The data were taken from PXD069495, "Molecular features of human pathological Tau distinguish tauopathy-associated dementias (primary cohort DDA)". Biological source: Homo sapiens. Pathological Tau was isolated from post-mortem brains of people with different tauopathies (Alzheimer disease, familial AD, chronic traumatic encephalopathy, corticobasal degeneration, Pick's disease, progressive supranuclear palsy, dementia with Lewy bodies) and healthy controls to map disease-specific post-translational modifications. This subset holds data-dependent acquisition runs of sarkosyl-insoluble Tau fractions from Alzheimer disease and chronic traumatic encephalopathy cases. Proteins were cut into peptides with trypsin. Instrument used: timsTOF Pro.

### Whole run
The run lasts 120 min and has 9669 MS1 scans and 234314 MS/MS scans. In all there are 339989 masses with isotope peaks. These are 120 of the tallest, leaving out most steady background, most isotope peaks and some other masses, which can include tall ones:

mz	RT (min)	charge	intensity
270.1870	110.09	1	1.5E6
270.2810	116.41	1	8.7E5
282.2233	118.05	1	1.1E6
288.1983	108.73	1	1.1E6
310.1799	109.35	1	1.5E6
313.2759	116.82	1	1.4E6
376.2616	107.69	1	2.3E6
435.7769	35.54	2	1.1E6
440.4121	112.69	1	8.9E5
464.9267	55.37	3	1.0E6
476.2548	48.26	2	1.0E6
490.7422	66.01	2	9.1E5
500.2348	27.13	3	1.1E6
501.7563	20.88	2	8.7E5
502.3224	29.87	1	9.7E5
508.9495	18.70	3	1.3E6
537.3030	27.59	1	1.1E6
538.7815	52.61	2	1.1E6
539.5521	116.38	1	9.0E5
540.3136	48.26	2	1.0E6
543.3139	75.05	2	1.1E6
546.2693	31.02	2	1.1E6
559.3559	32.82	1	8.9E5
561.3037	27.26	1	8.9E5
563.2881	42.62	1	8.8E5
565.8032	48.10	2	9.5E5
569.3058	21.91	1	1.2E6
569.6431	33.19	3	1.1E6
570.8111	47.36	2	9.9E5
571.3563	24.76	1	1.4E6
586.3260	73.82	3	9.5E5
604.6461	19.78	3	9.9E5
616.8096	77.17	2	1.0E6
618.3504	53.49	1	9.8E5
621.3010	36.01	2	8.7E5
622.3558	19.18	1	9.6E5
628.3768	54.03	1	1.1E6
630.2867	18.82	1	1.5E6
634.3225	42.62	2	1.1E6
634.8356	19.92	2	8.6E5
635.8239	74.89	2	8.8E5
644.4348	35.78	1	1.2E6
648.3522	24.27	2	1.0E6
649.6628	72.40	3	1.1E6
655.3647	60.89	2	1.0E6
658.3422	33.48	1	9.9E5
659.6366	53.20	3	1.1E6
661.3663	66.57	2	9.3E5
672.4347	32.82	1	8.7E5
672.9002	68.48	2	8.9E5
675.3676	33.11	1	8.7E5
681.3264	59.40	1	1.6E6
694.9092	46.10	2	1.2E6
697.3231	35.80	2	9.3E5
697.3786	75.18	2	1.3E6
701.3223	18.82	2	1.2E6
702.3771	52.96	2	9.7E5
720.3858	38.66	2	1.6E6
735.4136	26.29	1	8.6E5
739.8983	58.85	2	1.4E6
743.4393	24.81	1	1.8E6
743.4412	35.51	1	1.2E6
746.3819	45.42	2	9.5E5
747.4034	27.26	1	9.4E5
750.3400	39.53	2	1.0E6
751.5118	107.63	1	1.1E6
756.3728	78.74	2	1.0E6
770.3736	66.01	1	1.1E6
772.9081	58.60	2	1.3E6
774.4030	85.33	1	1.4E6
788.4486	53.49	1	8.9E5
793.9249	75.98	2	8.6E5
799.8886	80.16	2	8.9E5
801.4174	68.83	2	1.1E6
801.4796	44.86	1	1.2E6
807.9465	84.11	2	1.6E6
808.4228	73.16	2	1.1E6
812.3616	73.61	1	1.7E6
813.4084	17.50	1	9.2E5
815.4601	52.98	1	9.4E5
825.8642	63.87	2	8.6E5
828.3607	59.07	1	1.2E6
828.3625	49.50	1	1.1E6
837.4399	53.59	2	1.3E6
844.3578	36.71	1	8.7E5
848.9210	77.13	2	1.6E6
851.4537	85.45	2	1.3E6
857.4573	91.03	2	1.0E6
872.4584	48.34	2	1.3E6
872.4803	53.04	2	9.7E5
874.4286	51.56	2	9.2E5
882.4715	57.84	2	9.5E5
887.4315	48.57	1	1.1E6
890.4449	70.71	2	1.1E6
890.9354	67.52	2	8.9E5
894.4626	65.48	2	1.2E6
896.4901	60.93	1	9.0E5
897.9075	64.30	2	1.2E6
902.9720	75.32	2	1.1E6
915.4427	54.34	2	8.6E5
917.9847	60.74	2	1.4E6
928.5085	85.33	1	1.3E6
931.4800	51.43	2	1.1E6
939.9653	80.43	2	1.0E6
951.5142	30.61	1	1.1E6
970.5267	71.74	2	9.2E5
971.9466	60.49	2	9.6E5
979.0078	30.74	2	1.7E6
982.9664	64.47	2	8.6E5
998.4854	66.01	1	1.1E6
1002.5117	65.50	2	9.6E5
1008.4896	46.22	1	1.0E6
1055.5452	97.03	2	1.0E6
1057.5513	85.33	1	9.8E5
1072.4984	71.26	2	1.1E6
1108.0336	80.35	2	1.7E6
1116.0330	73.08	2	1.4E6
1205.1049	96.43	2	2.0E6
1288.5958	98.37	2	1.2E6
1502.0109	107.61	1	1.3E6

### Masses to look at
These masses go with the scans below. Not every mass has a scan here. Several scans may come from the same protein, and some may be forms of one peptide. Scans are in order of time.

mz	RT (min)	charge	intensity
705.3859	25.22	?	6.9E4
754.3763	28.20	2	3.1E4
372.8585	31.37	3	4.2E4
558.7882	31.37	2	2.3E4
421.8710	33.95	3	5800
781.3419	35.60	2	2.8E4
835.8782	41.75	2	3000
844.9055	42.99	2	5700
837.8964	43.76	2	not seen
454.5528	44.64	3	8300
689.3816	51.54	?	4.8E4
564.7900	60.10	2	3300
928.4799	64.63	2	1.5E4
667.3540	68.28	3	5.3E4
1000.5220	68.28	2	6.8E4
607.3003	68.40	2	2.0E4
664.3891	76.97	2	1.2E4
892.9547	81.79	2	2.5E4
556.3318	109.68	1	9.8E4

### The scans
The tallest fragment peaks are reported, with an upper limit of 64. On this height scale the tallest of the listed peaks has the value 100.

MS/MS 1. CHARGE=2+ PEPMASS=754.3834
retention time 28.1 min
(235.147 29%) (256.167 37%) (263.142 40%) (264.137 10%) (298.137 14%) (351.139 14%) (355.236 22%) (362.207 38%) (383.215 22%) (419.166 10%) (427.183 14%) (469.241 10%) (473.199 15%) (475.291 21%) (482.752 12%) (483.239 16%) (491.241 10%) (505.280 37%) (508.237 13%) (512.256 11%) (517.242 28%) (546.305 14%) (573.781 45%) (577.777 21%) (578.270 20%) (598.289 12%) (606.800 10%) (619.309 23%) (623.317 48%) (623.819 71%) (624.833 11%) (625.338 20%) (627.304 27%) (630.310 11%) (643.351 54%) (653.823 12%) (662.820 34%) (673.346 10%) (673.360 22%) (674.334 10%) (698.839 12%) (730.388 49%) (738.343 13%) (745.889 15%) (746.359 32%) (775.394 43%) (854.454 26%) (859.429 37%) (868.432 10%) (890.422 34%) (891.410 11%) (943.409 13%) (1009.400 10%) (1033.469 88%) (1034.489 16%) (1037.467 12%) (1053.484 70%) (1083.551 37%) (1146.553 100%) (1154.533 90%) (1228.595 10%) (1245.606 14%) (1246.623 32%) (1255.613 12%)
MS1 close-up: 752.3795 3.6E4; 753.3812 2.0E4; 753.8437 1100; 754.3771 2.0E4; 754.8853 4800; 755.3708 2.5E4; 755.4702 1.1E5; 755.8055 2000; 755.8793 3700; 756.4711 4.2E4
Potential peptides:
#1 YVVLC[+71.0371]ESPQDKR, probability 0.99
Matched peaks:
(235.147 29%)[a(2)] (256.167 37%)[none] (263.142 40%)[b(2)] (264.137 10%)[none] (298.137 14%)[none] (351.139 14%)[none] (355.236 22%)[none] (362.207 38%)[b(3)] (383.215 22%)[none] (419.166 10%)[none] (427.183 14%)[none] (469.241 10%)[int PQDK] (473.199 15%)[none] (475.291 21%)[b(4)] (482.752 12%)[none] (483.239 16%)[none] (491.241 10%)[none] (505.280 37%)[none] (508.237 13%)[y(8)-18^2] (512.256 11%)[none] (517.242 28%)[y(8)^2] (546.305 14%)[y(4)] (573.781 45%)[y(9)^2] (577.777 21%)[none] (578.270 20%)[none] (598.289 12%)[none] (606.800 10%)[none] (619.309 23%)[none] (623.317 48%)[y(10)^2] (623.819 71%)[y(10)^2 M+1] (624.833 11%)[none] (625.338 20%)[y(5)-18] (627.304 27%)[none] (630.310 11%)[none] (643.351 54%)[y(5)] (653.823 12%)[none] (662.820 34%)[none] (673.346 10%)[none] (673.360 22%)[none] (674.334 10%)[none] (698.839 12%)[none] (730.388 49%)[y(6)] (738.343 13%)[none] (745.889 15%)[none] (746.359 32%)[none] (775.394 43%)[none] (854.454 26%)[none] (859.429 37%)[y(7)] (868.432 10%)[none] (890.422 34%)[none] (891.410 11%)[none] (943.409 13%)[none] (1009.400 10%)[none] (1033.469 88%)[y(8)] (1034.489 16%)[none] (1037.467 12%)[none] (1053.484 70%)[none] (1083.551 37%)[none] (1146.553 100%)[y(9)] (1154.533 90%)[none] (1228.595 10%)[y(10)-17] (1245.606 14%)[y(10)] (1246.623 32%)[none] (1255.613 12%)[none]

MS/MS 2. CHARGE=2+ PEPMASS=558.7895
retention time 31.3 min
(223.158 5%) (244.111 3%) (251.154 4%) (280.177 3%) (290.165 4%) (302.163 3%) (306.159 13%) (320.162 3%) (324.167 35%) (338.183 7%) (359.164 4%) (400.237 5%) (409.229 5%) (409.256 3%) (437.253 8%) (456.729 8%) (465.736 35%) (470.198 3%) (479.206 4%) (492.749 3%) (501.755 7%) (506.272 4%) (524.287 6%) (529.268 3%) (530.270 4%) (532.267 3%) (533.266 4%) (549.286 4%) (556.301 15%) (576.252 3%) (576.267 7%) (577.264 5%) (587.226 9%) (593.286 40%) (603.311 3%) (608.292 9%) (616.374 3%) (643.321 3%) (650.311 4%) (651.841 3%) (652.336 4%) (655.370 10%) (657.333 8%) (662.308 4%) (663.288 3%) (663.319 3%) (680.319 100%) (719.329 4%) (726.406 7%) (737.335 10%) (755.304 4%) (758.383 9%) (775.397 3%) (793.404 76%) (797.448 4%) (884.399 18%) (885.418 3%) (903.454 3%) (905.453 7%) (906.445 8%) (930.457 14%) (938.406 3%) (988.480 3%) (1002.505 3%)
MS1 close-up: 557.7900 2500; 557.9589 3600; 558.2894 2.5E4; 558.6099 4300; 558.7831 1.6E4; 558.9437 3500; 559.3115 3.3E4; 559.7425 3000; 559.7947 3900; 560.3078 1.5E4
Potential peptides:
#1 SVHLSPC[+71.0371]FR, probability 0.99
Matched peaks:
(223.158 5%)[none] (244.111 3%)[none] (251.154 4%)[none] (280.177 3%)[none] (290.165 4%)[none] (302.163 3%)[b(6)-18^2] (306.159 13%)[b(3)-18] (320.162 3%)[none] (324.167 35%)[b(3)] (338.183 7%)[int HLS] (359.164 4%)[none] (400.237 5%)[none] (409.229 5%)[none] (409.256 3%)[a(4)] (437.253 8%)[b(4)] (456.729 8%)[y(7)-18^2] (465.736 35%)[y(7)^2] (470.198 3%)[none] (479.206 4%)[y(3)-17] (492.749 3%)[none] (501.755 7%)[none] (506.272 4%)[b(5)-18] (524.287 6%)[b(5)] (529.268 3%)[none] (530.270 4%)[none] (532.267 3%)[none] (533.266 4%)[none] (549.286 4%)[none] (556.301 15%)[none] (576.252 3%)[none] (576.267 7%)[y(4)-17] (577.264 5%)[none] (587.226 9%)[none] (593.286 40%)[y(4)] (603.311 3%)[none] (608.292 9%)[none] (616.374 3%)[none] (643.321 3%)[none] (650.311 4%)[none] (651.841 3%)[none] (652.336 4%)[none] (655.370 10%)[none] (657.333 8%)[none] (662.308 4%)[y(5)-18] (663.288 3%)[y(5)-17] (663.319 3%)[none] (680.319 100%)[y(5)] (719.329 4%)[none] (726.406 7%)[none] (737.335 10%)[none] (755.304 4%)[none] (758.383 9%)[none] (775.397 3%)[y(6)-18] (793.404 76%)[y(6)] (797.448 4%)[none] (884.399 18%)[none] (885.418 3%)[none] (903.454 3%)[none] (905.453 7%)[none] (906.445 8%)[none] (930.457 14%)[y(7)] (938.406 3%)[none] (988.480 3%)[none] (1002.505 3%)[none]

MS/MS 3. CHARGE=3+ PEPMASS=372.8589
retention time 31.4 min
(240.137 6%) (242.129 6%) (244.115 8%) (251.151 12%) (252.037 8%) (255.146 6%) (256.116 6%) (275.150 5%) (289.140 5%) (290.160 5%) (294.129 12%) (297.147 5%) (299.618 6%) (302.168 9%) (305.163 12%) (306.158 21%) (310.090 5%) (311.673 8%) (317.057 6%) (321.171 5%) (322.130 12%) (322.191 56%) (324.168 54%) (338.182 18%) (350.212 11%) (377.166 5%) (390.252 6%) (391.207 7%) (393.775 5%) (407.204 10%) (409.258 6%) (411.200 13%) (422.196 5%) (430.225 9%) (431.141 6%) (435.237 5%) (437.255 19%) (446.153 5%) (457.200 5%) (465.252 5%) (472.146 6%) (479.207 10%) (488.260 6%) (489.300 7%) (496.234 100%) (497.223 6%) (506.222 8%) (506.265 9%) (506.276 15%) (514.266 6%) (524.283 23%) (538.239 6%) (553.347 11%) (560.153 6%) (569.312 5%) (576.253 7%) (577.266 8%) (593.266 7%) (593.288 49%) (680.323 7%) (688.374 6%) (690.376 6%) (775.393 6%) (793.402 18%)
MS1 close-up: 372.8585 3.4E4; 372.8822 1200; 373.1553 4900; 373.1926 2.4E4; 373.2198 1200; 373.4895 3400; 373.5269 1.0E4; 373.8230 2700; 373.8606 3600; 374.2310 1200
The same neutral mass as scan 2, in a different charge state and at about the same time. Recurring here: scan 2's b(3), b(4), b(5), y(4), y(5) and y(6).
Potential peptides:
#1 SVHLSPC[+71.0371]FR, probability 0.99
Matched peaks:
(240.137 6%)[none] (242.129 6%)[none] (244.115 8%)[none] (251.151 12%)[int HL] (252.037 8%)[none] (255.146 6%)[none] (256.116 6%)[none] (275.150 5%)[none] (289.140 5%)[none] (290.160 5%)[none] (294.129 12%)[none] (297.147 5%)[y(4)^2] (299.618 6%)[none] (302.168 9%)[b(6)-18^2] (305.163 12%)[y(2)-17] (306.158 21%)[b(3)-18] (310.090 5%)[none] (311.673 8%)[none] (317.057 6%)[none] (321.171 5%)[none] (322.130 12%)[none] (322.191 56%)[y(2)] (324.168 54%)[b(3)] (338.182 18%)[int HLS] (350.212 11%)[none] (377.166 5%)[none] (390.252 6%)[none] (391.207 7%)[none] (393.775 5%)[none] (407.204 10%)[none] (409.258 6%)[a(4)] (411.200 13%)[none] (422.196 5%)[none] (430.225 9%)[none] (431.141 6%)[none] (435.237 5%)[int HLSP] (437.255 19%)[b(4)] (446.153 5%)[none] (457.200 5%)[none] (465.252 5%)[none] (472.146 6%)[none] (479.207 10%)[y(3)-17] (488.260 6%)[none] (489.300 7%)[none] (496.234 100%)[y(3)] (497.223 6%)[none] (506.222 8%)[none] (506.265 9%)[y(8)-18^2] (506.276 15%)[b(5)-18] (514.266 6%)[none] (524.283 23%)[b(5)] (538.239 6%)[none] (553.347 11%)[none] (560.153 6%)[none] (569.312 5%)[none] (576.253 7%)[y(4)-17] (577.266 8%)[none] (593.266 7%)[none] (593.288 49%)[y(4)] (680.323 7%)[y(5)] (688.374 6%)[none] (690.376 6%)[none] (775.393 6%)[y(6)-18] (793.402 18%)[y(6)]

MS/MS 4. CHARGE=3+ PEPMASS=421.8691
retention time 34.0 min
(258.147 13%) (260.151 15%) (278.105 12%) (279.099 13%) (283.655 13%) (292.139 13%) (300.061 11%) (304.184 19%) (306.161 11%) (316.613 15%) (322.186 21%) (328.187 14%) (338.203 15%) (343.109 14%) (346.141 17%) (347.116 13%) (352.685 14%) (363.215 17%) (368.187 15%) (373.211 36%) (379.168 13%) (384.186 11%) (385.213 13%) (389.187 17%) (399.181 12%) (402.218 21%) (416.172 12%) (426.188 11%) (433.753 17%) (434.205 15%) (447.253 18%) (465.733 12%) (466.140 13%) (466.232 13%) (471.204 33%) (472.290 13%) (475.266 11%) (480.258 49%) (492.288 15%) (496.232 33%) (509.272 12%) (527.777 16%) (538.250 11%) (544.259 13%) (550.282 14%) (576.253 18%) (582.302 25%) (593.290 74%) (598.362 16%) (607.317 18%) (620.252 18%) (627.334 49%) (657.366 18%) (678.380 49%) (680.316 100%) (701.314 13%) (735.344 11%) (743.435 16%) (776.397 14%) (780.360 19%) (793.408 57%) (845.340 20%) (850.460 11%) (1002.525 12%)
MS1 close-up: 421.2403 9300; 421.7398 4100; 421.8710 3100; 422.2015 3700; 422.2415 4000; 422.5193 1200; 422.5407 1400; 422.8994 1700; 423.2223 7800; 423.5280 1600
Against scan 2, this peptide measures about 147.02 Da heavier. Shared peaks include that scan's y(4), y(5), y(6) and y(7)^2.
Potential peptides:
#1 M[+15.9949]SVHLSPC[+71.0371]FR, probability 0.99
Matched peaks:
(258.147 13%)[none] (260.151 15%)[none] (278.105 12%)[none] (279.099 13%)[none] (283.655 13%)[none] (292.139 13%)[none] (300.061 11%)[none] (304.184 19%)[none] (306.161 11%)[none] (316.613 15%)[none] (322.186 21%)[y(2)] (328.187 14%)[none] (338.203 15%)[none] (343.109 14%)[none] (346.141 17%)[none] (347.116 13%)[none] (352.685 14%)[none] (363.215 17%)[none] (368.187 15%)[none] (373.211 36%)[none] (379.168 13%)[none] (384.186 11%)[none] (385.213 13%)[none] (389.187 17%)[none] (399.181 12%)[none] (402.218 21%)[none] (416.172 12%)[none] (426.188 11%)[none] (433.753 17%)[none] (434.205 15%)[none] (447.253 18%)[none] (465.733 12%)[y(7)^2] (466.140 13%)[none] (466.232 13%)[y(7)^2 M+1] (471.204 33%)[b(4)] (472.290 13%)[none] (475.266 11%)[none] (480.258 49%)[none] (492.288 15%)[none] (496.232 33%)[y(3)] (509.272 12%)[none] (527.777 16%)[none] (538.250 11%)[none] (544.259 13%)[none] (550.282 14%)[none] (576.253 18%)[y(4)-17] (582.302 25%)[none] (593.290 74%)[y(4)] (598.362 16%)[none] (607.317 18%)[b(6)-64] (620.252 18%)[none] (627.334 49%)[none] (657.366 18%)[none] (678.380 49%)[none] (680.316 100%)[y(5)] (701.314 13%)[none] (735.344 11%)[none] (743.435 16%)[none] (776.397 14%)[none] (780.360 19%)[none] (793.408 57%)[y(6)] (845.340 20%)[none] (850.460 11%)[none] (1002.525 12%)[none]

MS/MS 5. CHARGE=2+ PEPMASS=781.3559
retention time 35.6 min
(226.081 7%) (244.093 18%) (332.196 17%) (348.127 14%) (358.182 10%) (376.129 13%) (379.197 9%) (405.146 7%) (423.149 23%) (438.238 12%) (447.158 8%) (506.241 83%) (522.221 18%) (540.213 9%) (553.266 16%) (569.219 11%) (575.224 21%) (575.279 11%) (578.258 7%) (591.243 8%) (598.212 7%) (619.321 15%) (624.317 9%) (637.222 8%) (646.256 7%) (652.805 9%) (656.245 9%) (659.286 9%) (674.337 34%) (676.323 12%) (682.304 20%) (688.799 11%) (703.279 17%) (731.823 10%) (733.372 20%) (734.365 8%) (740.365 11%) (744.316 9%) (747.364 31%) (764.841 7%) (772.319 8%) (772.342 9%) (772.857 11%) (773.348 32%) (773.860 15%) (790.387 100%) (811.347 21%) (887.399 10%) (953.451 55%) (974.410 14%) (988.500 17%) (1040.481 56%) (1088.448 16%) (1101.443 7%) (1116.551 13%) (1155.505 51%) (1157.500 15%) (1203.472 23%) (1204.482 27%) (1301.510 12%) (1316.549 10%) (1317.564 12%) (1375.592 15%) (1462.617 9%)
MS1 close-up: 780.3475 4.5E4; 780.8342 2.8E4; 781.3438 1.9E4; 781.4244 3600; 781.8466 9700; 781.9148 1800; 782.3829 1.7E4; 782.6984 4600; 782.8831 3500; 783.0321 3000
Potential peptides:
#1 VSGYDSYGNIC[+71.0371]GQK, probability 0.99
Matched peaks:
(226.081 7%)[none] (244.093 18%)[none] (332.196 17%)[y(3)] (348.127 14%)[none] (358.182 10%)[none] (376.129 13%)[none] (379.197 9%)[none] (405.146 7%)[none] (423.149 23%)[int SGYD] (438.238 12%)[none] (447.158 8%)[none] (506.241 83%)[y(4)] (522.221 18%)[b(5)] (540.213 9%)[none] (553.266 16%)[none] (569.219 11%)[none] (575.224 21%)[none] (575.279 11%)[none] (578.258 7%)[y(10)^2] (591.243 8%)[b(6)-18] (598.212 7%)[none] (619.321 15%)[y(5)] (624.317 9%)[none] (637.222 8%)[none] (646.256 7%)[none] (652.805 9%)[none] (656.245 9%)[none] (659.286 9%)[none] (674.337 34%)[none] (676.323 12%)[none] (682.304 20%)[none] (688.799 11%)[none] (703.279 17%)[none] (731.823 10%)[y(13)^2] (733.372 20%)[y(6)] (734.365 8%)[none] (740.365 11%)[none] (744.316 9%)[a(7)] (747.364 31%)[none] (764.841 7%)[none] (772.319 8%)[b(7)] (772.342 9%)[prec-18^2] (772.857 11%)[none] (773.348 32%)[y(7)-17] (773.860 15%)[none] (790.387 100%)[y(7)] (811.347 21%)[none] (887.399 10%)[none] (953.451 55%)[y(8)] (974.410 14%)[none] (988.500 17%)[none] (1040.481 56%)[y(9)] (1088.448 16%)[none] (1101.443 7%)[none] (1116.551 13%)[none] (1155.505 51%)[y(10)] (1157.500 15%)[none] (1203.472 23%)[none] (1204.482 27%)[none] (1301.510 12%)[none] (1316.549 10%)[none] (1317.564 12%)[none] (1375.592 15%)[y(12)] (1462.617 9%)[y(13)]

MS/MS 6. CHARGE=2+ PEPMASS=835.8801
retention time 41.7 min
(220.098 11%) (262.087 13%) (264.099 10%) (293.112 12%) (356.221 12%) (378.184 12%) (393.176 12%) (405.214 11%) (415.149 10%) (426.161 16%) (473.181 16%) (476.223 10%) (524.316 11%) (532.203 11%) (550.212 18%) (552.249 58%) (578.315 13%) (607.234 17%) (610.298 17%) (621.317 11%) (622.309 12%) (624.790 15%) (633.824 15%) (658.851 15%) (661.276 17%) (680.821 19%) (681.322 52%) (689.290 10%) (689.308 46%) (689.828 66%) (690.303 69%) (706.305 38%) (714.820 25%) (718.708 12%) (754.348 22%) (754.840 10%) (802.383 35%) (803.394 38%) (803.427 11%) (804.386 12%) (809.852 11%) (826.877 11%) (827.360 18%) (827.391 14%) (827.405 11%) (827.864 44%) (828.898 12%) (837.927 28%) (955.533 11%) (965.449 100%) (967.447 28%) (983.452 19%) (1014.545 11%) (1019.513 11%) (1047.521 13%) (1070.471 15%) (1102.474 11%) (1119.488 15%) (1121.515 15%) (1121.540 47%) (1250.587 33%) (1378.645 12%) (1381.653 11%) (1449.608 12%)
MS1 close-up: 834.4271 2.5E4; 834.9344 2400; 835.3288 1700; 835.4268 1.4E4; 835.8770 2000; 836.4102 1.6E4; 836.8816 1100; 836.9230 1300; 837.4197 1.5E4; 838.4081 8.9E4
Potential peptides:
#1 YEQEGVYIHSSC[+71.0371]GK, probability 0.99
Matched peaks:
(220.098 11%)[none] (262.087 13%)[int SC[+71.0371]] (264.099 10%)[none] (293.112 12%)[b(2)] (356.221 12%)[none] (378.184 12%)[y(3)] (393.176 12%)[a(3)] (405.214 11%)[none] (415.149 10%)[none] (426.161 16%)[none] (473.181 16%)[none] (476.223 10%)[none] (524.316 11%)[none] (532.203 11%)[b(4)-18] (550.212 18%)[b(4)] (552.249 58%)[y(5)] (578.315 13%)[none] (607.234 17%)[b(5)] (610.298 17%)[none] (621.317 11%)[none] (622.309 12%)[none] (624.790 15%)[none] (633.824 15%)[none] (658.851 15%)[none] (661.276 17%)[none] (680.821 19%)[y(12)-18^2] (681.322 52%)[y(12)-17^2] (689.290 10%)[b(6)-17] (689.308 46%)[y(6)] (689.828 66%)[y(12)^2] (690.303 69%)[none] (706.305 38%)[b(6)] (714.820 25%)[none] (718.708 12%)[none] (754.348 22%)[y(13)^2] (754.840 10%)[none] (802.383 35%)[y(7)] (803.394 38%)[none] (803.427 11%)[none] (804.386 12%)[none] (809.852 11%)[none] (826.877 11%)[prec-18^2] (827.360 18%)[prec-17^2] (827.391 14%)[none] (827.405 11%)[none] (827.864 44%)[none] (828.898 12%)[none] (837.927 28%)[none] (955.533 11%)[none] (965.449 100%)[y(8)] (967.447 28%)[none] (983.452 19%)[none] (1014.545 11%)[none] (1019.513 11%)[none] (1047.521 13%)[none] (1070.471 15%)[none] (1102.474 11%)[b(9)-17] (1119.488 15%)[none] (1121.515 15%)[none] (1121.540 47%)[y(10)] (1250.587 33%)[y(11)] (1378.645 12%)[y(12)] (1381.653 11%)[none] (1449.608 12%)[b(12)-18]

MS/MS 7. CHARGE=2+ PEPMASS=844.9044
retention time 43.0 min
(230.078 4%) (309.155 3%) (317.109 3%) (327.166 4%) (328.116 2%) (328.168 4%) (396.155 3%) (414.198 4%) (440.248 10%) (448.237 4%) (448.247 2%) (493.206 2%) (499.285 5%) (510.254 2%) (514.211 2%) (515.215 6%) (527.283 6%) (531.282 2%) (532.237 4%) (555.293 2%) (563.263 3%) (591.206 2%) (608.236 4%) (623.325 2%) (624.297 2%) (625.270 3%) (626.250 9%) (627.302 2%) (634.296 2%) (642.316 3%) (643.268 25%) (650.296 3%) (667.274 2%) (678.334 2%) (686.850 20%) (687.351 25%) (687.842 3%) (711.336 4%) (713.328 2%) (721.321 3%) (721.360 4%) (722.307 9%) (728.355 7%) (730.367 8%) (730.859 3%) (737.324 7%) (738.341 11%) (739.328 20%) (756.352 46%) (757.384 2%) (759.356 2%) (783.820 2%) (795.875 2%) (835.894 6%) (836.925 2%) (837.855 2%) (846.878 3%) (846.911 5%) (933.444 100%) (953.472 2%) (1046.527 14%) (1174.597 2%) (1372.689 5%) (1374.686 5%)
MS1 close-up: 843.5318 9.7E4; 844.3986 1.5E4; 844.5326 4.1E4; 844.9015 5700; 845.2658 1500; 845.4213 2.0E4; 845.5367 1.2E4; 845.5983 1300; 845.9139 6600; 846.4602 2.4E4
Potential peptides:
#1 NDSPTQIPVSSDVC[+71.0371]R, probability 0.99
Matched peaks:
(230.078 4%)[b(2)] (309.155 3%)[int PTQ-18] (317.109 3%)[b(3)] (327.166 4%)[int PTQ] (328.116 2%)[none] (328.168 4%)[none] (396.155 3%)[b(4)-18] (414.198 4%)[int SPTQ] (440.248 10%)[none] (448.237 4%)[y(3)] (448.247 2%)[none] (493.206 2%)[none] (499.285 5%)[none] (510.254 2%)[none] (514.211 2%)[none] (515.215 6%)[b(5)] (527.283 6%)[none] (531.282 2%)[none] (532.237 4%)[none] (555.293 2%)[none] (563.263 3%)[y(4)] (591.206 2%)[none] (608.236 4%)[none] (623.325 2%)[none] (624.297 2%)[none] (625.270 3%)[none] (626.250 9%)[b(6)-17] (627.302 2%)[none] (634.296 2%)[none] (642.316 3%)[none] (643.268 25%)[b(6)] (650.296 3%)[y(5)] (667.274 2%)[none] (678.334 2%)[y(12)-17^2] (686.850 20%)[y(12)^2] (687.351 25%)[y(12)^2 M+1] (687.842 3%)[none] (711.336 4%)[none] (713.328 2%)[none] (721.321 3%)[none] (721.360 4%)[y(13)-18^2] (722.307 9%)[none] (728.355 7%)[a(7)] (730.367 8%)[y(13)^2] (730.859 3%)[none] (737.324 7%)[y(6)] (738.341 11%)[b(7)-18] (739.328 20%)[b(7)-17] (756.352 46%)[b(7)] (757.384 2%)[none] (759.356 2%)[none] (783.820 2%)[none] (795.875 2%)[none] (835.894 6%)[prec-18^2] (836.925 2%)[none] (837.855 2%)[none] (846.878 3%)[none] (846.911 5%)[none] (933.444 100%)[y(8)] (953.472 2%)[none] (1046.527 14%)[y(9)] (1174.597 2%)[y(10)] (1372.689 5%)[y(12)] (1374.686 5%)[none]

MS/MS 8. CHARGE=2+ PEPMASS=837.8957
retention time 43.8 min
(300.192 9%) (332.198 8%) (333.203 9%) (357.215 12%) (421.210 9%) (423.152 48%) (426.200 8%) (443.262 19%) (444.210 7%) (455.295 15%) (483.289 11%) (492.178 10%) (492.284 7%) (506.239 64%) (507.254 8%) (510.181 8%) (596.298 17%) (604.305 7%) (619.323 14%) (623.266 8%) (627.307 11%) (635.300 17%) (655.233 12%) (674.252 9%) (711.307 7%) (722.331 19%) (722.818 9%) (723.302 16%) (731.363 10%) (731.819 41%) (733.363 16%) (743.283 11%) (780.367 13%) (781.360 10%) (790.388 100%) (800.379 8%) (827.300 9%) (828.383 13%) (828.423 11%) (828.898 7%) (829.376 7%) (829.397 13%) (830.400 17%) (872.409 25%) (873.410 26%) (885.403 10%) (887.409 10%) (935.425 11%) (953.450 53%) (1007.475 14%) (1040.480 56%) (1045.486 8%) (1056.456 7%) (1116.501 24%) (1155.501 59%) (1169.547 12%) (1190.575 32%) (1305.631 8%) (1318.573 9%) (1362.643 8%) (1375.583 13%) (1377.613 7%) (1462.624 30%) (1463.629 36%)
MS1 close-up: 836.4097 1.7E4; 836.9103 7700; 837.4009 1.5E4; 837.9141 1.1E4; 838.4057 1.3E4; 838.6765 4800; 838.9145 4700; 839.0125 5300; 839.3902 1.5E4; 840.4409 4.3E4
Relative to scan 5, this peptide measures about 113.08 Da heavier. The peaks in common include scan 5's y(6), y(7), y(8), y(9), y(10), y(12), y(13) and y(13)^2. Shifted by that mass: scan 5's b(5) to 635.30 (b(6) here), b(7) to 885.40 (b(8) here).
Potential peptides:
#1 LVSGYDSYGNIC[+71.0371]GQK, probability 0.99
Matched peaks:
(300.192 9%)[b(3)] (332.198 8%)[y(3)] (333.203 9%)[none] (357.215 12%)[b(4)] (421.210 9%)[none] (423.152 48%)[int SGYD] (426.200 8%)[none] (443.262 19%)[none] (444.210 7%)[none] (455.295 15%)[none] (483.289 11%)[none] (492.178 10%)[none] (492.284 7%)[none] (506.239 64%)[y(4)] (507.254 8%)[none] (510.181 8%)[none] (596.298 17%)[none] (604.305 7%)[none] (619.323 14%)[y(5)] (623.266 8%)[none] (627.307 11%)[none] (635.300 17%)[b(6)] (655.233 12%)[none] (674.252 9%)[none] (711.307 7%)[none] (722.331 19%)[b(7)] (722.818 9%)[y(13)-18^2] (723.302 16%)[y(13)-17^2] (731.363 10%)[none] (731.819 41%)[y(13)^2] (733.363 16%)[y(6)] (743.283 11%)[none] (780.367 13%)[none] (781.360 10%)[y(14)^2] (790.388 100%)[y(7)] (800.379 8%)[none] (827.300 9%)[none] (828.383 13%)[none] (828.423 11%)[none] (828.898 7%)[prec-18^2] (829.376 7%)[prec-17^2] (829.397 13%)[prec-18^2 M+1] (830.400 17%)[none] (872.409 25%)[none] (873.410 26%)[none] (885.403 10%)[b(8)] (887.409 10%)[none] (935.425 11%)[none] (953.450 53%)[y(8)] (1007.475 14%)[none] (1040.480 56%)[y(9)] (1045.486 8%)[none] (1056.456 7%)[b(10)] (1116.501 24%)[none] (1155.501 59%)[y(10)] (1169.547 12%)[b(11)] (1190.575 32%)[none] (1305.631 8%)[none] (1318.573 9%)[y(11)] (1362.643 8%)[none] (1375.583 13%)[y(12)] (1377.613 7%)[none] (1462.624 30%)[y(13)] (1463.629 36%)[y(13) M+1]

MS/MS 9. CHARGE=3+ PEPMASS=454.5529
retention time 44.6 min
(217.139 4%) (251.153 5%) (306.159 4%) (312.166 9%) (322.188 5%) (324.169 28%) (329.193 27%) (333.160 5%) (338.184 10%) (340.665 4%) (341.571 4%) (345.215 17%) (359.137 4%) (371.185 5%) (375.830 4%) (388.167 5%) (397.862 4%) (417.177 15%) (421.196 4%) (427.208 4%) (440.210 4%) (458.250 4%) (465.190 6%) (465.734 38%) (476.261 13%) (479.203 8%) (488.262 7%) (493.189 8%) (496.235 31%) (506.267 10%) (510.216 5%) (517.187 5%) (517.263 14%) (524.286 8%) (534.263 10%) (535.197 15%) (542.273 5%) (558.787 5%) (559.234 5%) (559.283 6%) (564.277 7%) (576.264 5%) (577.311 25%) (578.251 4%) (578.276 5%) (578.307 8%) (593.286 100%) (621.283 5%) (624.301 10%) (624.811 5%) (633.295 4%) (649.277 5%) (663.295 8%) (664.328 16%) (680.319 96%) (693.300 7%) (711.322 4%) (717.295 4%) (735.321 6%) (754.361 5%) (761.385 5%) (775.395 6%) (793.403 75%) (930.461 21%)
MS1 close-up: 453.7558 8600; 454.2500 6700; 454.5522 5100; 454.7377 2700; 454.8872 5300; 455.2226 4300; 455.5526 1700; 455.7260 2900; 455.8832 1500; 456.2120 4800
Against scan 2, the neutral mass is about 245.07 Da heavier. Shared peaks include that scan's y(4), y(5), y(6), y(7) and y(7)^2.
Potential peptides:
#1 NMSVHLSPC[+71.0371]FR, probability 0.99
Matched peaks:
(217.139 4%)[none] (251.153 5%)[int HL] (306.159 4%)[int SVH-18] (312.166 9%)[none] (322.188 5%)[y(2)] (324.169 28%)[int SVH] (329.193 27%)[none] (333.160 5%)[b(6)-17^2] (338.184 10%)[int HLS] (340.665 4%)[y(5)^2] (341.571 4%)[none] (345.215 17%)[none] (359.137 4%)[int SPC[+71.0371]] (371.185 5%)[none] (375.830 4%)[none] (388.167 5%)[none] (397.862 4%)[none] (417.177 15%)[none] (421.196 4%)[none] (427.208 4%)[none] (440.210 4%)[none] (458.250 4%)[none] (465.190 6%)[none] (465.734 38%)[y(7)^2] (476.261 13%)[none] (479.203 8%)[y(3)-17] (488.262 7%)[none] (493.189 8%)[none] (496.235 31%)[y(3)] (506.267 10%)[y(8)-18^2] (510.216 5%)[none] (517.187 5%)[none] (517.263 14%)[none] (524.286 8%)[none] (534.263 10%)[none] (535.197 15%)[none] (542.273 5%)[none] (558.787 5%)[y(9)^2] (559.234 5%)[none] (559.283 6%)[y(9)^2 M+1] (564.277 7%)[none] (576.264 5%)[y(4)-17] (577.311 25%)[none] (578.251 4%)[none] (578.276 5%)[none] (578.307 8%)[none] (593.286 100%)[y(4)] (621.283 5%)[none] (624.301 10%)[y(10)^2] (624.811 5%)[none] (633.295 4%)[none] (649.277 5%)[none] (663.295 8%)[y(5)-17] (664.328 16%)[b(6)-18] (680.319 96%)[y(5)] (693.300 7%)[none] (711.322 4%)[none] (717.295 4%)[none] (735.321 6%)[none] (754.361 5%)[none] (761.385 5%)[none] (775.395 6%)[y(6)-18] (793.403 75%)[y(6)] (930.461 21%)[y(7)]

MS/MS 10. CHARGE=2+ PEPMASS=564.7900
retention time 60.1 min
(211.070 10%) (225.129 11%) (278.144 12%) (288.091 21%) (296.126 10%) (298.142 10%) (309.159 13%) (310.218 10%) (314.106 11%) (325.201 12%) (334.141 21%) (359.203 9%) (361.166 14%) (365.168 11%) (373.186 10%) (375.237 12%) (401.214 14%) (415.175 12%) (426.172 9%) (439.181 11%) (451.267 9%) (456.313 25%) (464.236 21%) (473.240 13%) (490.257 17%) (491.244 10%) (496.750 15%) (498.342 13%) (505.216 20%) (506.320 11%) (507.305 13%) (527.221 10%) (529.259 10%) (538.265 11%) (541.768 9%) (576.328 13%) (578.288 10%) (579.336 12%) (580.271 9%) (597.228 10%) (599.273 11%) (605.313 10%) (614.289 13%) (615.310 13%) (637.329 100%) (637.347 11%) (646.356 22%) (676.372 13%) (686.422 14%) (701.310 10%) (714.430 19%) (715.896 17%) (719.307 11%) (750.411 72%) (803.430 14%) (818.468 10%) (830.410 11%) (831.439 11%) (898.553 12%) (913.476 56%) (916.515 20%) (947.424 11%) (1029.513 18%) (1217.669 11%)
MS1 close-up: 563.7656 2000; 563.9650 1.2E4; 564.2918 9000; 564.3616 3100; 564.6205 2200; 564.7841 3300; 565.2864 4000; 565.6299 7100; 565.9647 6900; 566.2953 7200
Potential peptides:
#1 TNYIFDSLR, probability 0.99
Matched peaks:
(211.070 10%)[none] (225.129 11%)[none] (278.144 12%)[none] (288.091 21%)[none] (296.126 10%)[none] (298.142 10%)[none] (309.159 13%)[none] (310.218 10%)[none] (314.106 11%)[none] (325.201 12%)[none] (334.141 21%)[none] (359.203 9%)[none] (361.166 14%)[none] (365.168 11%)[none] (373.186 10%)[none] (375.237 12%)[y(3)] (401.214 14%)[none] (415.175 12%)[none] (426.172 9%)[none] (439.181 11%)[none] (451.267 9%)[none] (456.313 25%)[none] (464.236 21%)[none] (473.240 13%)[y(4)-17] (490.257 17%)[y(4)] (491.244 10%)[none] (496.750 15%)[none] (498.342 13%)[none] (505.216 20%)[none] (506.320 11%)[none] (507.305 13%)[none] (527.221 10%)[none] (529.259 10%)[none] (538.265 11%)[int NYIF] (541.768 9%)[none] (576.328 13%)[none] (578.288 10%)[none] (579.336 12%)[none] (580.271 9%)[none] (597.228 10%)[none] (599.273 11%)[none] (605.313 10%)[none] (614.289 13%)[none] (615.310 13%)[none] (637.329 100%)[y(5)] (637.347 11%)[none] (646.356 22%)[none] (676.372 13%)[none] (686.422 14%)[none] (701.310 10%)[none] (714.430 19%)[none] (715.896 17%)[none] (719.307 11%)[none] (750.411 72%)[y(6)] (803.430 14%)[none] (818.468 10%)[none] (830.410 11%)[none] (831.439 11%)[none] (898.553 12%)[none] (913.476 56%)[y(7)] (916.515 20%)[none] (947.424 11%)[none] (1029.513 18%)[none] (1217.669 11%)[none]

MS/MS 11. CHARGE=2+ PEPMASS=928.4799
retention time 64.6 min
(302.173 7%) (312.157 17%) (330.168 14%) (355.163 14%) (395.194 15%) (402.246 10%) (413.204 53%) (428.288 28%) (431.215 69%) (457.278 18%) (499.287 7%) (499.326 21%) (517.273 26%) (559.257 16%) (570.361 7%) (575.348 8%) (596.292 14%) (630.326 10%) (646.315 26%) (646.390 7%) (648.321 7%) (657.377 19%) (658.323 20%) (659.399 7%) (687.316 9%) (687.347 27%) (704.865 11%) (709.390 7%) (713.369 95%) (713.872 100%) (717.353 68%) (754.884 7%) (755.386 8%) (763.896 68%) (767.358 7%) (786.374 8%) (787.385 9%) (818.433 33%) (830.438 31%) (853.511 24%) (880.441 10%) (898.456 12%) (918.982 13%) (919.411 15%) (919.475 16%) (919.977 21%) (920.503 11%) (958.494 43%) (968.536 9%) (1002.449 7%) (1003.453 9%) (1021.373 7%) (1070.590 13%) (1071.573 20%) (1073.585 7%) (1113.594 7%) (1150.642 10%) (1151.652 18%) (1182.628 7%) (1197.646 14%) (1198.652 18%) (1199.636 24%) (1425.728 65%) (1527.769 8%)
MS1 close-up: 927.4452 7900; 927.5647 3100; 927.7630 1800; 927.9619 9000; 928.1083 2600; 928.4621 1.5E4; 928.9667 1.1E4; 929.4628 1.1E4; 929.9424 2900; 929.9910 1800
Potential peptides:
#1 ETVTPEQLQIAEDNLR, probability 0.99
Matched peaks:
(302.173 7%)[a(3)] (312.157 17%)[b(3)-18] (330.168 14%)[b(3)] (355.163 14%)[int PEQ] (395.194 15%)[none] (402.246 10%)[y(3)] (413.204 53%)[b(4)-18] (428.288 28%)[none] (431.215 69%)[b(4)] (457.278 18%)[none] (499.287 7%)[none] (499.326 21%)[none] (517.273 26%)[y(4)] (559.257 16%)[none] (570.361 7%)[none] (575.348 8%)[none] (596.292 14%)[none] (630.326 10%)[none] (646.315 26%)[y(5)] (646.390 7%)[none] (648.321 7%)[none] (657.377 19%)[none] (658.323 20%)[none] (659.399 7%)[none] (687.316 9%)[none] (687.347 27%)[none] (704.865 11%)[y(12)-17^2] (709.390 7%)[int PEQLQI] (713.369 95%)[y(12)^2] (713.872 100%)[y(12)^2 M+1] (717.353 68%)[y(6)] (754.884 7%)[y(13)-18^2] (755.386 8%)[y(13)-17^2] (763.896 68%)[y(13)^2] (767.358 7%)[b(7)-18] (786.374 8%)[none] (787.385 9%)[none] (818.433 33%)[none] (830.438 31%)[y(7)] (853.511 24%)[none] (880.441 10%)[b(8)-18] (898.456 12%)[b(8)] (918.982 13%)[none] (919.411 15%)[none] (919.475 16%)[prec-18^2] (919.977 21%)[prec-18^2 M+1] (920.503 11%)[none] (958.494 43%)[y(8)] (968.536 9%)[none] (1002.449 7%)[none] (1003.453 9%)[none] (1021.373 7%)[none] (1070.590 13%)[none] (1071.573 20%)[y(9)] (1073.585 7%)[none] (1113.594 7%)[none] (1150.642 10%)[none] (1151.652 18%)[none] (1182.628 7%)[none] (1197.646 14%)[none] (1198.652 18%)[none] (1199.636 24%)[y(10)] (1425.728 65%)[y(12)] (1527.769 8%)[none]
Further peaks fit a co-eluting peptide: MLDAQVQTDPVSIGPVGK (2+), giving y(5) = 457.28 | b(5) = 559.26 | y(6) = 570.36 | b(6) = 658.32 | y(9) = 853.51 | y(10) = 968.54 | b(9) = 1002.45 | y(12) = 1197.65

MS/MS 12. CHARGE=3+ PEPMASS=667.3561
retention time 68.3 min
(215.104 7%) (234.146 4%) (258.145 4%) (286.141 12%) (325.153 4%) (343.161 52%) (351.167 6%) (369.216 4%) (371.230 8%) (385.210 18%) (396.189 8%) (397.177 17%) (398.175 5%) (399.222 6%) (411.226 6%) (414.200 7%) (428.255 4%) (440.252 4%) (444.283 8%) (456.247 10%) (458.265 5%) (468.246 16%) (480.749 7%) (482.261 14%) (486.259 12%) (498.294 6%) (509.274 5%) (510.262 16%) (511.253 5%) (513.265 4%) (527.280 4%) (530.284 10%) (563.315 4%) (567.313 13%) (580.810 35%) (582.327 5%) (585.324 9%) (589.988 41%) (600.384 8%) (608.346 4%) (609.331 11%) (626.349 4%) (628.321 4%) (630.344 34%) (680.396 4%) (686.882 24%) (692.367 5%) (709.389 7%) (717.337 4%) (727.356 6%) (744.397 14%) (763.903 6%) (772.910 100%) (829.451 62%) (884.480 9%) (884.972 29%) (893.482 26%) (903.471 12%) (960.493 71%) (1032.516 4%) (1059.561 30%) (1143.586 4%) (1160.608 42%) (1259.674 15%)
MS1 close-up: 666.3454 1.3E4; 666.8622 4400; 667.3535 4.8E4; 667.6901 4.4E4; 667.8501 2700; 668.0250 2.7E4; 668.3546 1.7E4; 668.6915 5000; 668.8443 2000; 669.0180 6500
Potential peptides:
#1 DVQIGDIVTVGEC[+71.0371]RPLSK, probability 0.99
Matched peaks:
(215.104 7%)[b(2)] (234.146 4%)[y(2)] (258.145 4%)[int TVG] (286.141 12%)[int IGD] (325.153 4%)[b(3)-18] (343.161 52%)[b(3)] (351.167 6%)[none] (369.216 4%)[none] (371.230 8%)[none] (385.210 18%)[int GDIV] (396.189 8%)[none] (397.177 17%)[none] (398.175 5%)[none] (399.222 6%)[int IGDI] (411.226 6%)[none] (414.200 7%)[int QIGD] (428.255 4%)[none] (440.252 4%)[none] (444.283 8%)[y(4)] (456.247 10%)[b(4)] (458.265 5%)[none] (468.246 16%)[none] (480.749 7%)[y(8)^2] (482.261 14%)[none] (486.259 12%)[none] (498.294 6%)[none] (509.274 5%)[none] (510.262 16%)[none] (511.253 5%)[none] (513.265 4%)[b(5)] (527.280 4%)[none] (530.284 10%)[y(9)^2] (563.315 4%)[none] (567.313 13%)[none] (580.810 35%)[y(10)^2] (582.327 5%)[none] (585.324 9%)[none] (589.988 41%)[none] (600.384 8%)[y(5)] (608.346 4%)[none] (609.331 11%)[none] (626.349 4%)[none] (628.321 4%)[none] (630.344 34%)[y(11)^2] (680.396 4%)[none] (686.882 24%)[y(12)^2] (692.367 5%)[none] (709.389 7%)[none] (717.337 4%)[none] (727.356 6%)[none] (744.397 14%)[y(13)^2] (763.903 6%)[y(14)-18^2] (772.910 100%)[y(14)^2] (829.451 62%)[y(15)^2] (884.480 9%)[y(16)-18^2] (884.972 29%)[y(16)-17^2] (893.482 26%)[y(16)^2] (903.471 12%)[y(7)] (960.493 71%)[y(8)] (1032.516 4%)[none] (1059.561 30%)[y(9)] (1143.586 4%)[y(10)-17] (1160.608 42%)[y(10)] (1259.674 15%)[y(11)]

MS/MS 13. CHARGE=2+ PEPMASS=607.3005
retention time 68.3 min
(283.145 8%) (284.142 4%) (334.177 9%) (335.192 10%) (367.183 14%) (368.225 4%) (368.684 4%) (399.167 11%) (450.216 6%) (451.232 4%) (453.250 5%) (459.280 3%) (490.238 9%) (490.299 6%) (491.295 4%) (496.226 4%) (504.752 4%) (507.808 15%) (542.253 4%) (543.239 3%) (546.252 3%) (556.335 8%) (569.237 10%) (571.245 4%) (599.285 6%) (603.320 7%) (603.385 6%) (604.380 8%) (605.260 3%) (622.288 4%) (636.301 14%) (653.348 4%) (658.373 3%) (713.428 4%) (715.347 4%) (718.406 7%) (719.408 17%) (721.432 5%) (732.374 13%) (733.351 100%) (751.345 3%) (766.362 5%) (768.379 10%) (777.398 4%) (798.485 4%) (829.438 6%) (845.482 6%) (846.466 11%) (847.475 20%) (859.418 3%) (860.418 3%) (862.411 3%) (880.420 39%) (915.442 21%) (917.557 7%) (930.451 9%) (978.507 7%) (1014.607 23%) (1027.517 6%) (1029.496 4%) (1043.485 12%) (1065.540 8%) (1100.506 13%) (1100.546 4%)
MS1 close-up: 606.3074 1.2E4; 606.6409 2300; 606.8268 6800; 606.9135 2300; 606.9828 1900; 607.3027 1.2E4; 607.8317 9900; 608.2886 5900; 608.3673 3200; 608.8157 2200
Potential peptides:
#1 LGYFPWDSTK, probability 0.99
Matched peaks:
(283.145 8%)[none] (284.142 4%)[none] (334.177 9%)[b(3)] (335.192 10%)[y(3)] (367.183 14%)[y(6)^2] (368.225 4%)[none] (368.684 4%)[none] (399.167 11%)[int PWD] (450.216 6%)[y(4)] (451.232 4%)[none] (453.250 5%)[none] (459.280 3%)[none] (490.238 9%)[none] (490.299 6%)[none] (491.295 4%)[none] (496.226 4%)[none] (504.752 4%)[none] (507.808 15%)[none] (542.253 4%)[none] (543.239 3%)[none] (546.252 3%)[none] (556.335 8%)[none] (569.237 10%)[none] (571.245 4%)[none] (599.285 6%)[none] (603.320 7%)[none] (603.385 6%)[none] (604.380 8%)[none] (605.260 3%)[none] (622.288 4%)[none] (636.301 14%)[y(5)] (653.348 4%)[none] (658.373 3%)[none] (713.428 4%)[none] (715.347 4%)[y(6)-18] (718.406 7%)[none] (719.408 17%)[none] (721.432 5%)[none] (732.374 13%)[none] (733.351 100%)[y(6)] (751.345 3%)[none] (766.362 5%)[none] (768.379 10%)[none] (777.398 4%)[none] (798.485 4%)[none] (829.438 6%)[none] (845.482 6%)[none] (846.466 11%)[none] (847.475 20%)[none] (859.418 3%)[none] (860.418 3%)[none] (862.411 3%)[y(7)-18] (880.420 39%)[y(7)] (915.442 21%)[none] (917.557 7%)[none] (930.451 9%)[none] (978.507 7%)[none] (1014.607 23%)[none] (1027.517 6%)[none] (1029.496 4%)[none] (1043.485 12%)[y(8)] (1065.540 8%)[none] (1100.506 13%)[y(9)] (1100.546 4%)[none]

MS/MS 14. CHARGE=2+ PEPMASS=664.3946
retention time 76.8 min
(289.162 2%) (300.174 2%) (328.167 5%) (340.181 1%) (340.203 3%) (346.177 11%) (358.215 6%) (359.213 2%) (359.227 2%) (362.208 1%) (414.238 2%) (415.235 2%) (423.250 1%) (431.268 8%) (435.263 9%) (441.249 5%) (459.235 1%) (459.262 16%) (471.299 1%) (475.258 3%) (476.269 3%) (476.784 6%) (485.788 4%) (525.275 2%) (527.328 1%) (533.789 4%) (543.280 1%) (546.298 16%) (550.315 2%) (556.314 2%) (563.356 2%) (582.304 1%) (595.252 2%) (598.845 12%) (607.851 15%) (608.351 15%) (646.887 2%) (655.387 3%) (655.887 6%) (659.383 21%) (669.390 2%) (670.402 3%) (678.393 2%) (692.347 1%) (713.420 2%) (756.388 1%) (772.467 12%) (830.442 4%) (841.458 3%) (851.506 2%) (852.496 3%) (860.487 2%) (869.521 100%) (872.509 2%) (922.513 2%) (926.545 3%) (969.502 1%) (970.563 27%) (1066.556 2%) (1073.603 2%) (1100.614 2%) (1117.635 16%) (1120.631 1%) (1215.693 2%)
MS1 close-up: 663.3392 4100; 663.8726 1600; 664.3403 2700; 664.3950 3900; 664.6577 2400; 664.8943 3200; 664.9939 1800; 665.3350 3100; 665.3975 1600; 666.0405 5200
Potential peptides:
#1 LPFTPILASVNR, probability 0.99
Matched peaks:
(289.162 2%)[y(2)] (300.174 2%)[none] (328.167 5%)[int PFT-18] (340.181 1%)[none] (340.203 3%)[b(3)-18] (346.177 11%)[int PFT] (358.215 6%)[b(3)] (359.213 2%)[none] (359.227 2%)[none] (362.208 1%)[none] (414.238 2%)[none] (415.235 2%)[none] (423.250 1%)[none] (431.268 8%)[a(4)] (435.263 9%)[y(8)^2] (441.249 5%)[b(4)-18] (459.235 1%)[none] (459.262 16%)[b(4)] (471.299 1%)[none] (475.258 3%)[y(4)] (476.269 3%)[none] (476.784 6%)[y(9)-18^2] (485.788 4%)[y(9)^2] (525.275 2%)[none] (527.328 1%)[none] (533.789 4%)[none] (543.280 1%)[none] (546.298 16%)[y(5)] (550.315 2%)[y(10)-18^2] (556.314 2%)[b(5)] (563.356 2%)[none] (582.304 1%)[none] (595.252 2%)[none] (598.845 12%)[y(11)-18^2] (607.851 15%)[y(11)^2] (608.351 15%)[y(11)^2 M+1] (646.887 2%)[none] (655.387 3%)[prec-18^2] (655.887 6%)[prec-17^2] (659.383 21%)[y(6)] (669.390 2%)[b(6)] (670.402 3%)[none] (678.393 2%)[none] (692.347 1%)[none] (713.420 2%)[none] (756.388 1%)[none] (772.467 12%)[y(7)] (830.442 4%)[none] (841.458 3%)[none] (851.506 2%)[y(8)-18] (852.496 3%)[y(8)-17] (860.487 2%)[none] (869.521 100%)[y(8)] (872.509 2%)[none] (922.513 2%)[none] (926.545 3%)[none] (969.502 1%)[none] (970.563 27%)[y(9)] (1066.556 2%)[none] (1073.603 2%)[none] (1100.614 2%)[y(10)-17] (1117.635 16%)[y(10)] (1120.631 1%)[none] (1215.693 2%)[none]

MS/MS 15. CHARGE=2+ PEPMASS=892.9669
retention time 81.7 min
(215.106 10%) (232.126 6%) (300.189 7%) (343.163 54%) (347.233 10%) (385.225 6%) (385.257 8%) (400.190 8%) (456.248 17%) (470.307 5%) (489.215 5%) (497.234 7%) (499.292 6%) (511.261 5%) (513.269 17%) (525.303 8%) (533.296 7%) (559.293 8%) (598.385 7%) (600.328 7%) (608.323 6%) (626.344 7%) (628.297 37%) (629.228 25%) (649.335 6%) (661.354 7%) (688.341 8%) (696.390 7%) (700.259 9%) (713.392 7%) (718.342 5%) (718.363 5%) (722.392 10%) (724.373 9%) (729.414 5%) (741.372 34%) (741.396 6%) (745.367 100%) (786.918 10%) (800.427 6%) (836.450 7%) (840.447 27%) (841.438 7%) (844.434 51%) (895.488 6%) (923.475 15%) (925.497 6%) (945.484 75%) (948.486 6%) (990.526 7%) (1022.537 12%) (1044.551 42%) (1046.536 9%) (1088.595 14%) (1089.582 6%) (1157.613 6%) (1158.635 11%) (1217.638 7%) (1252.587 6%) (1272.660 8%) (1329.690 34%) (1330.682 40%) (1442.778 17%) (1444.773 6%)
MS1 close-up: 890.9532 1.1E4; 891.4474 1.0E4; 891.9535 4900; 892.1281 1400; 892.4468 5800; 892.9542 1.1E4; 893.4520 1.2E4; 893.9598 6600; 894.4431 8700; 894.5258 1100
Compared with scan 12, this peptide measures about 215.13 Da lighter. Recurring here: scan 12's b(2), b(3), b(4) and b(5). Moved by the same mass: that scan's y(5) to 385.26 (y(3) here), y(7) to 688.34 (y(5) here), y(8) to 745.37 (y(6) here), y(9) to 844.43 (y(7) here), y(10) to 945.48 (y(8) here).
Potential peptides:
#1 DVQIGDIVTVGEC[+71.0371]RPL, probability 0.99
Matched peaks:
(215.106 10%)[b(2)] (232.126 6%)[none] (300.189 7%)[none] (343.163 54%)[b(3)] (347.233 10%)[none] (385.225 6%)[none] (385.257 8%)[y(3)] (400.190 8%)[none] (456.248 17%)[b(4)] (470.307 5%)[none] (489.215 5%)[none] (497.234 7%)[none] (499.292 6%)[none] (511.261 5%)[none] (513.269 17%)[b(5)] (525.303 8%)[none] (533.296 7%)[none] (559.293 8%)[y(4)] (598.385 7%)[none] (600.328 7%)[none] (608.323 6%)[none] (626.344 7%)[none] (628.297 37%)[b(6)] (629.228 25%)[none] (649.335 6%)[none] (661.354 7%)[none] (688.341 8%)[y(5)] (696.390 7%)[none] (700.259 9%)[none] (713.392 7%)[none] (718.342 5%)[none] (718.363 5%)[none] (722.392 10%)[none] (724.373 9%)[none] (729.414 5%)[none] (741.372 34%)[b(7)] (741.396 6%)[none] (745.367 100%)[y(6)] (786.918 10%)[none] (800.427 6%)[none] (836.450 7%)[none] (840.447 27%)[b(8)] (841.438 7%)[none] (844.434 51%)[y(7)] (895.488 6%)[none] (923.475 15%)[b(9)-18] (925.497 6%)[none] (945.484 75%)[y(8)] (948.486 6%)[none] (990.526 7%)[none] (1022.537 12%)[b(10)-18] (1044.551 42%)[y(9)] (1046.536 9%)[none] (1088.595 14%)[none] (1089.582 6%)[none] (1157.613 6%)[y(10)] (1158.635 11%)[none] (1217.638 7%)[none] (1252.587 6%)[none] (1272.660 8%)[y(11)] (1329.690 34%)[y(12)] (1330.682 40%)[y(12) M+1] (1442.778 17%)[y(13)] (1444.773 6%)[none]

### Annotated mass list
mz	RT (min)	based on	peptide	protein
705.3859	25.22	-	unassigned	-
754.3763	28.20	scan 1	YVVLC[+71.0371]ESPQDKR	TBC1D15
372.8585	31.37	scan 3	SVHLSPC[+71.0371]FR	RPS11
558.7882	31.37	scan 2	SVHLSPC[+71.0371]FR	RPS11
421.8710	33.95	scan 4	M[+15.9949]SVHLSPC[+71.0371]FR	RPS11
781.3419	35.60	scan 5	VSGYDSYGNIC[+71.0371]GQK	SLC44A1
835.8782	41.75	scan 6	YEQEGVYIHSSC[+71.0371]GK	TBC1D15
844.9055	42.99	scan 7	NDSPTQIPVSSDVC[+71.0371]R	TBC1D15
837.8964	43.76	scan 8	LVSGYDSYGNIC[+71.0371]GQK	SLC44A1
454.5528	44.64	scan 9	NMSVHLSPC[+71.0371]FR	RPS11
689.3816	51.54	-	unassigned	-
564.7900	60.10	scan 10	TNYIFDSLR	TBC1D15
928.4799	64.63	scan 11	ETVTPEQLQIAEDNLR	SLC44A1
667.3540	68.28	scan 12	DVQIGDIVTVGEC[+71.0371]RPLSK	RPS11
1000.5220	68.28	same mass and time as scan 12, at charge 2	DVQIGDIVTVGEC[+71.0371]RPLSK	RPS11
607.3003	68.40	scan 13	LGYFPWDSTK	TBC1D15
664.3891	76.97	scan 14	LPFTPILASVNR	SLC44A1
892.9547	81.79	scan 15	DVQIGDIVTVGEC[+71.0371]RPL	RPS11
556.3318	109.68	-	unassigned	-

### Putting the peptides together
- Scans 1, 6, 7, 10 and 13: 5 peptides of TBC1 domain family member 15 (TBC1D15, Q8TC07). These scans cover residues 13-26, 180-191, 254-262, 360-369 and 673-687 of its 691 residues.
- Scans 2, 3, 4, 9, 12 and 15: 5 peptides of Small ribosomal subunit protein uS17 (RPS11, P62280). These scans cover residues 108-136 of its 158 residues.
- Scans 5, 8, 11 and 14: 4 peptides of Choline transporter-like protein 1 (SLC44A1, Q8WWI5). These scans cover residues 58-72, 272-287 and 423-434 of its 657 residues.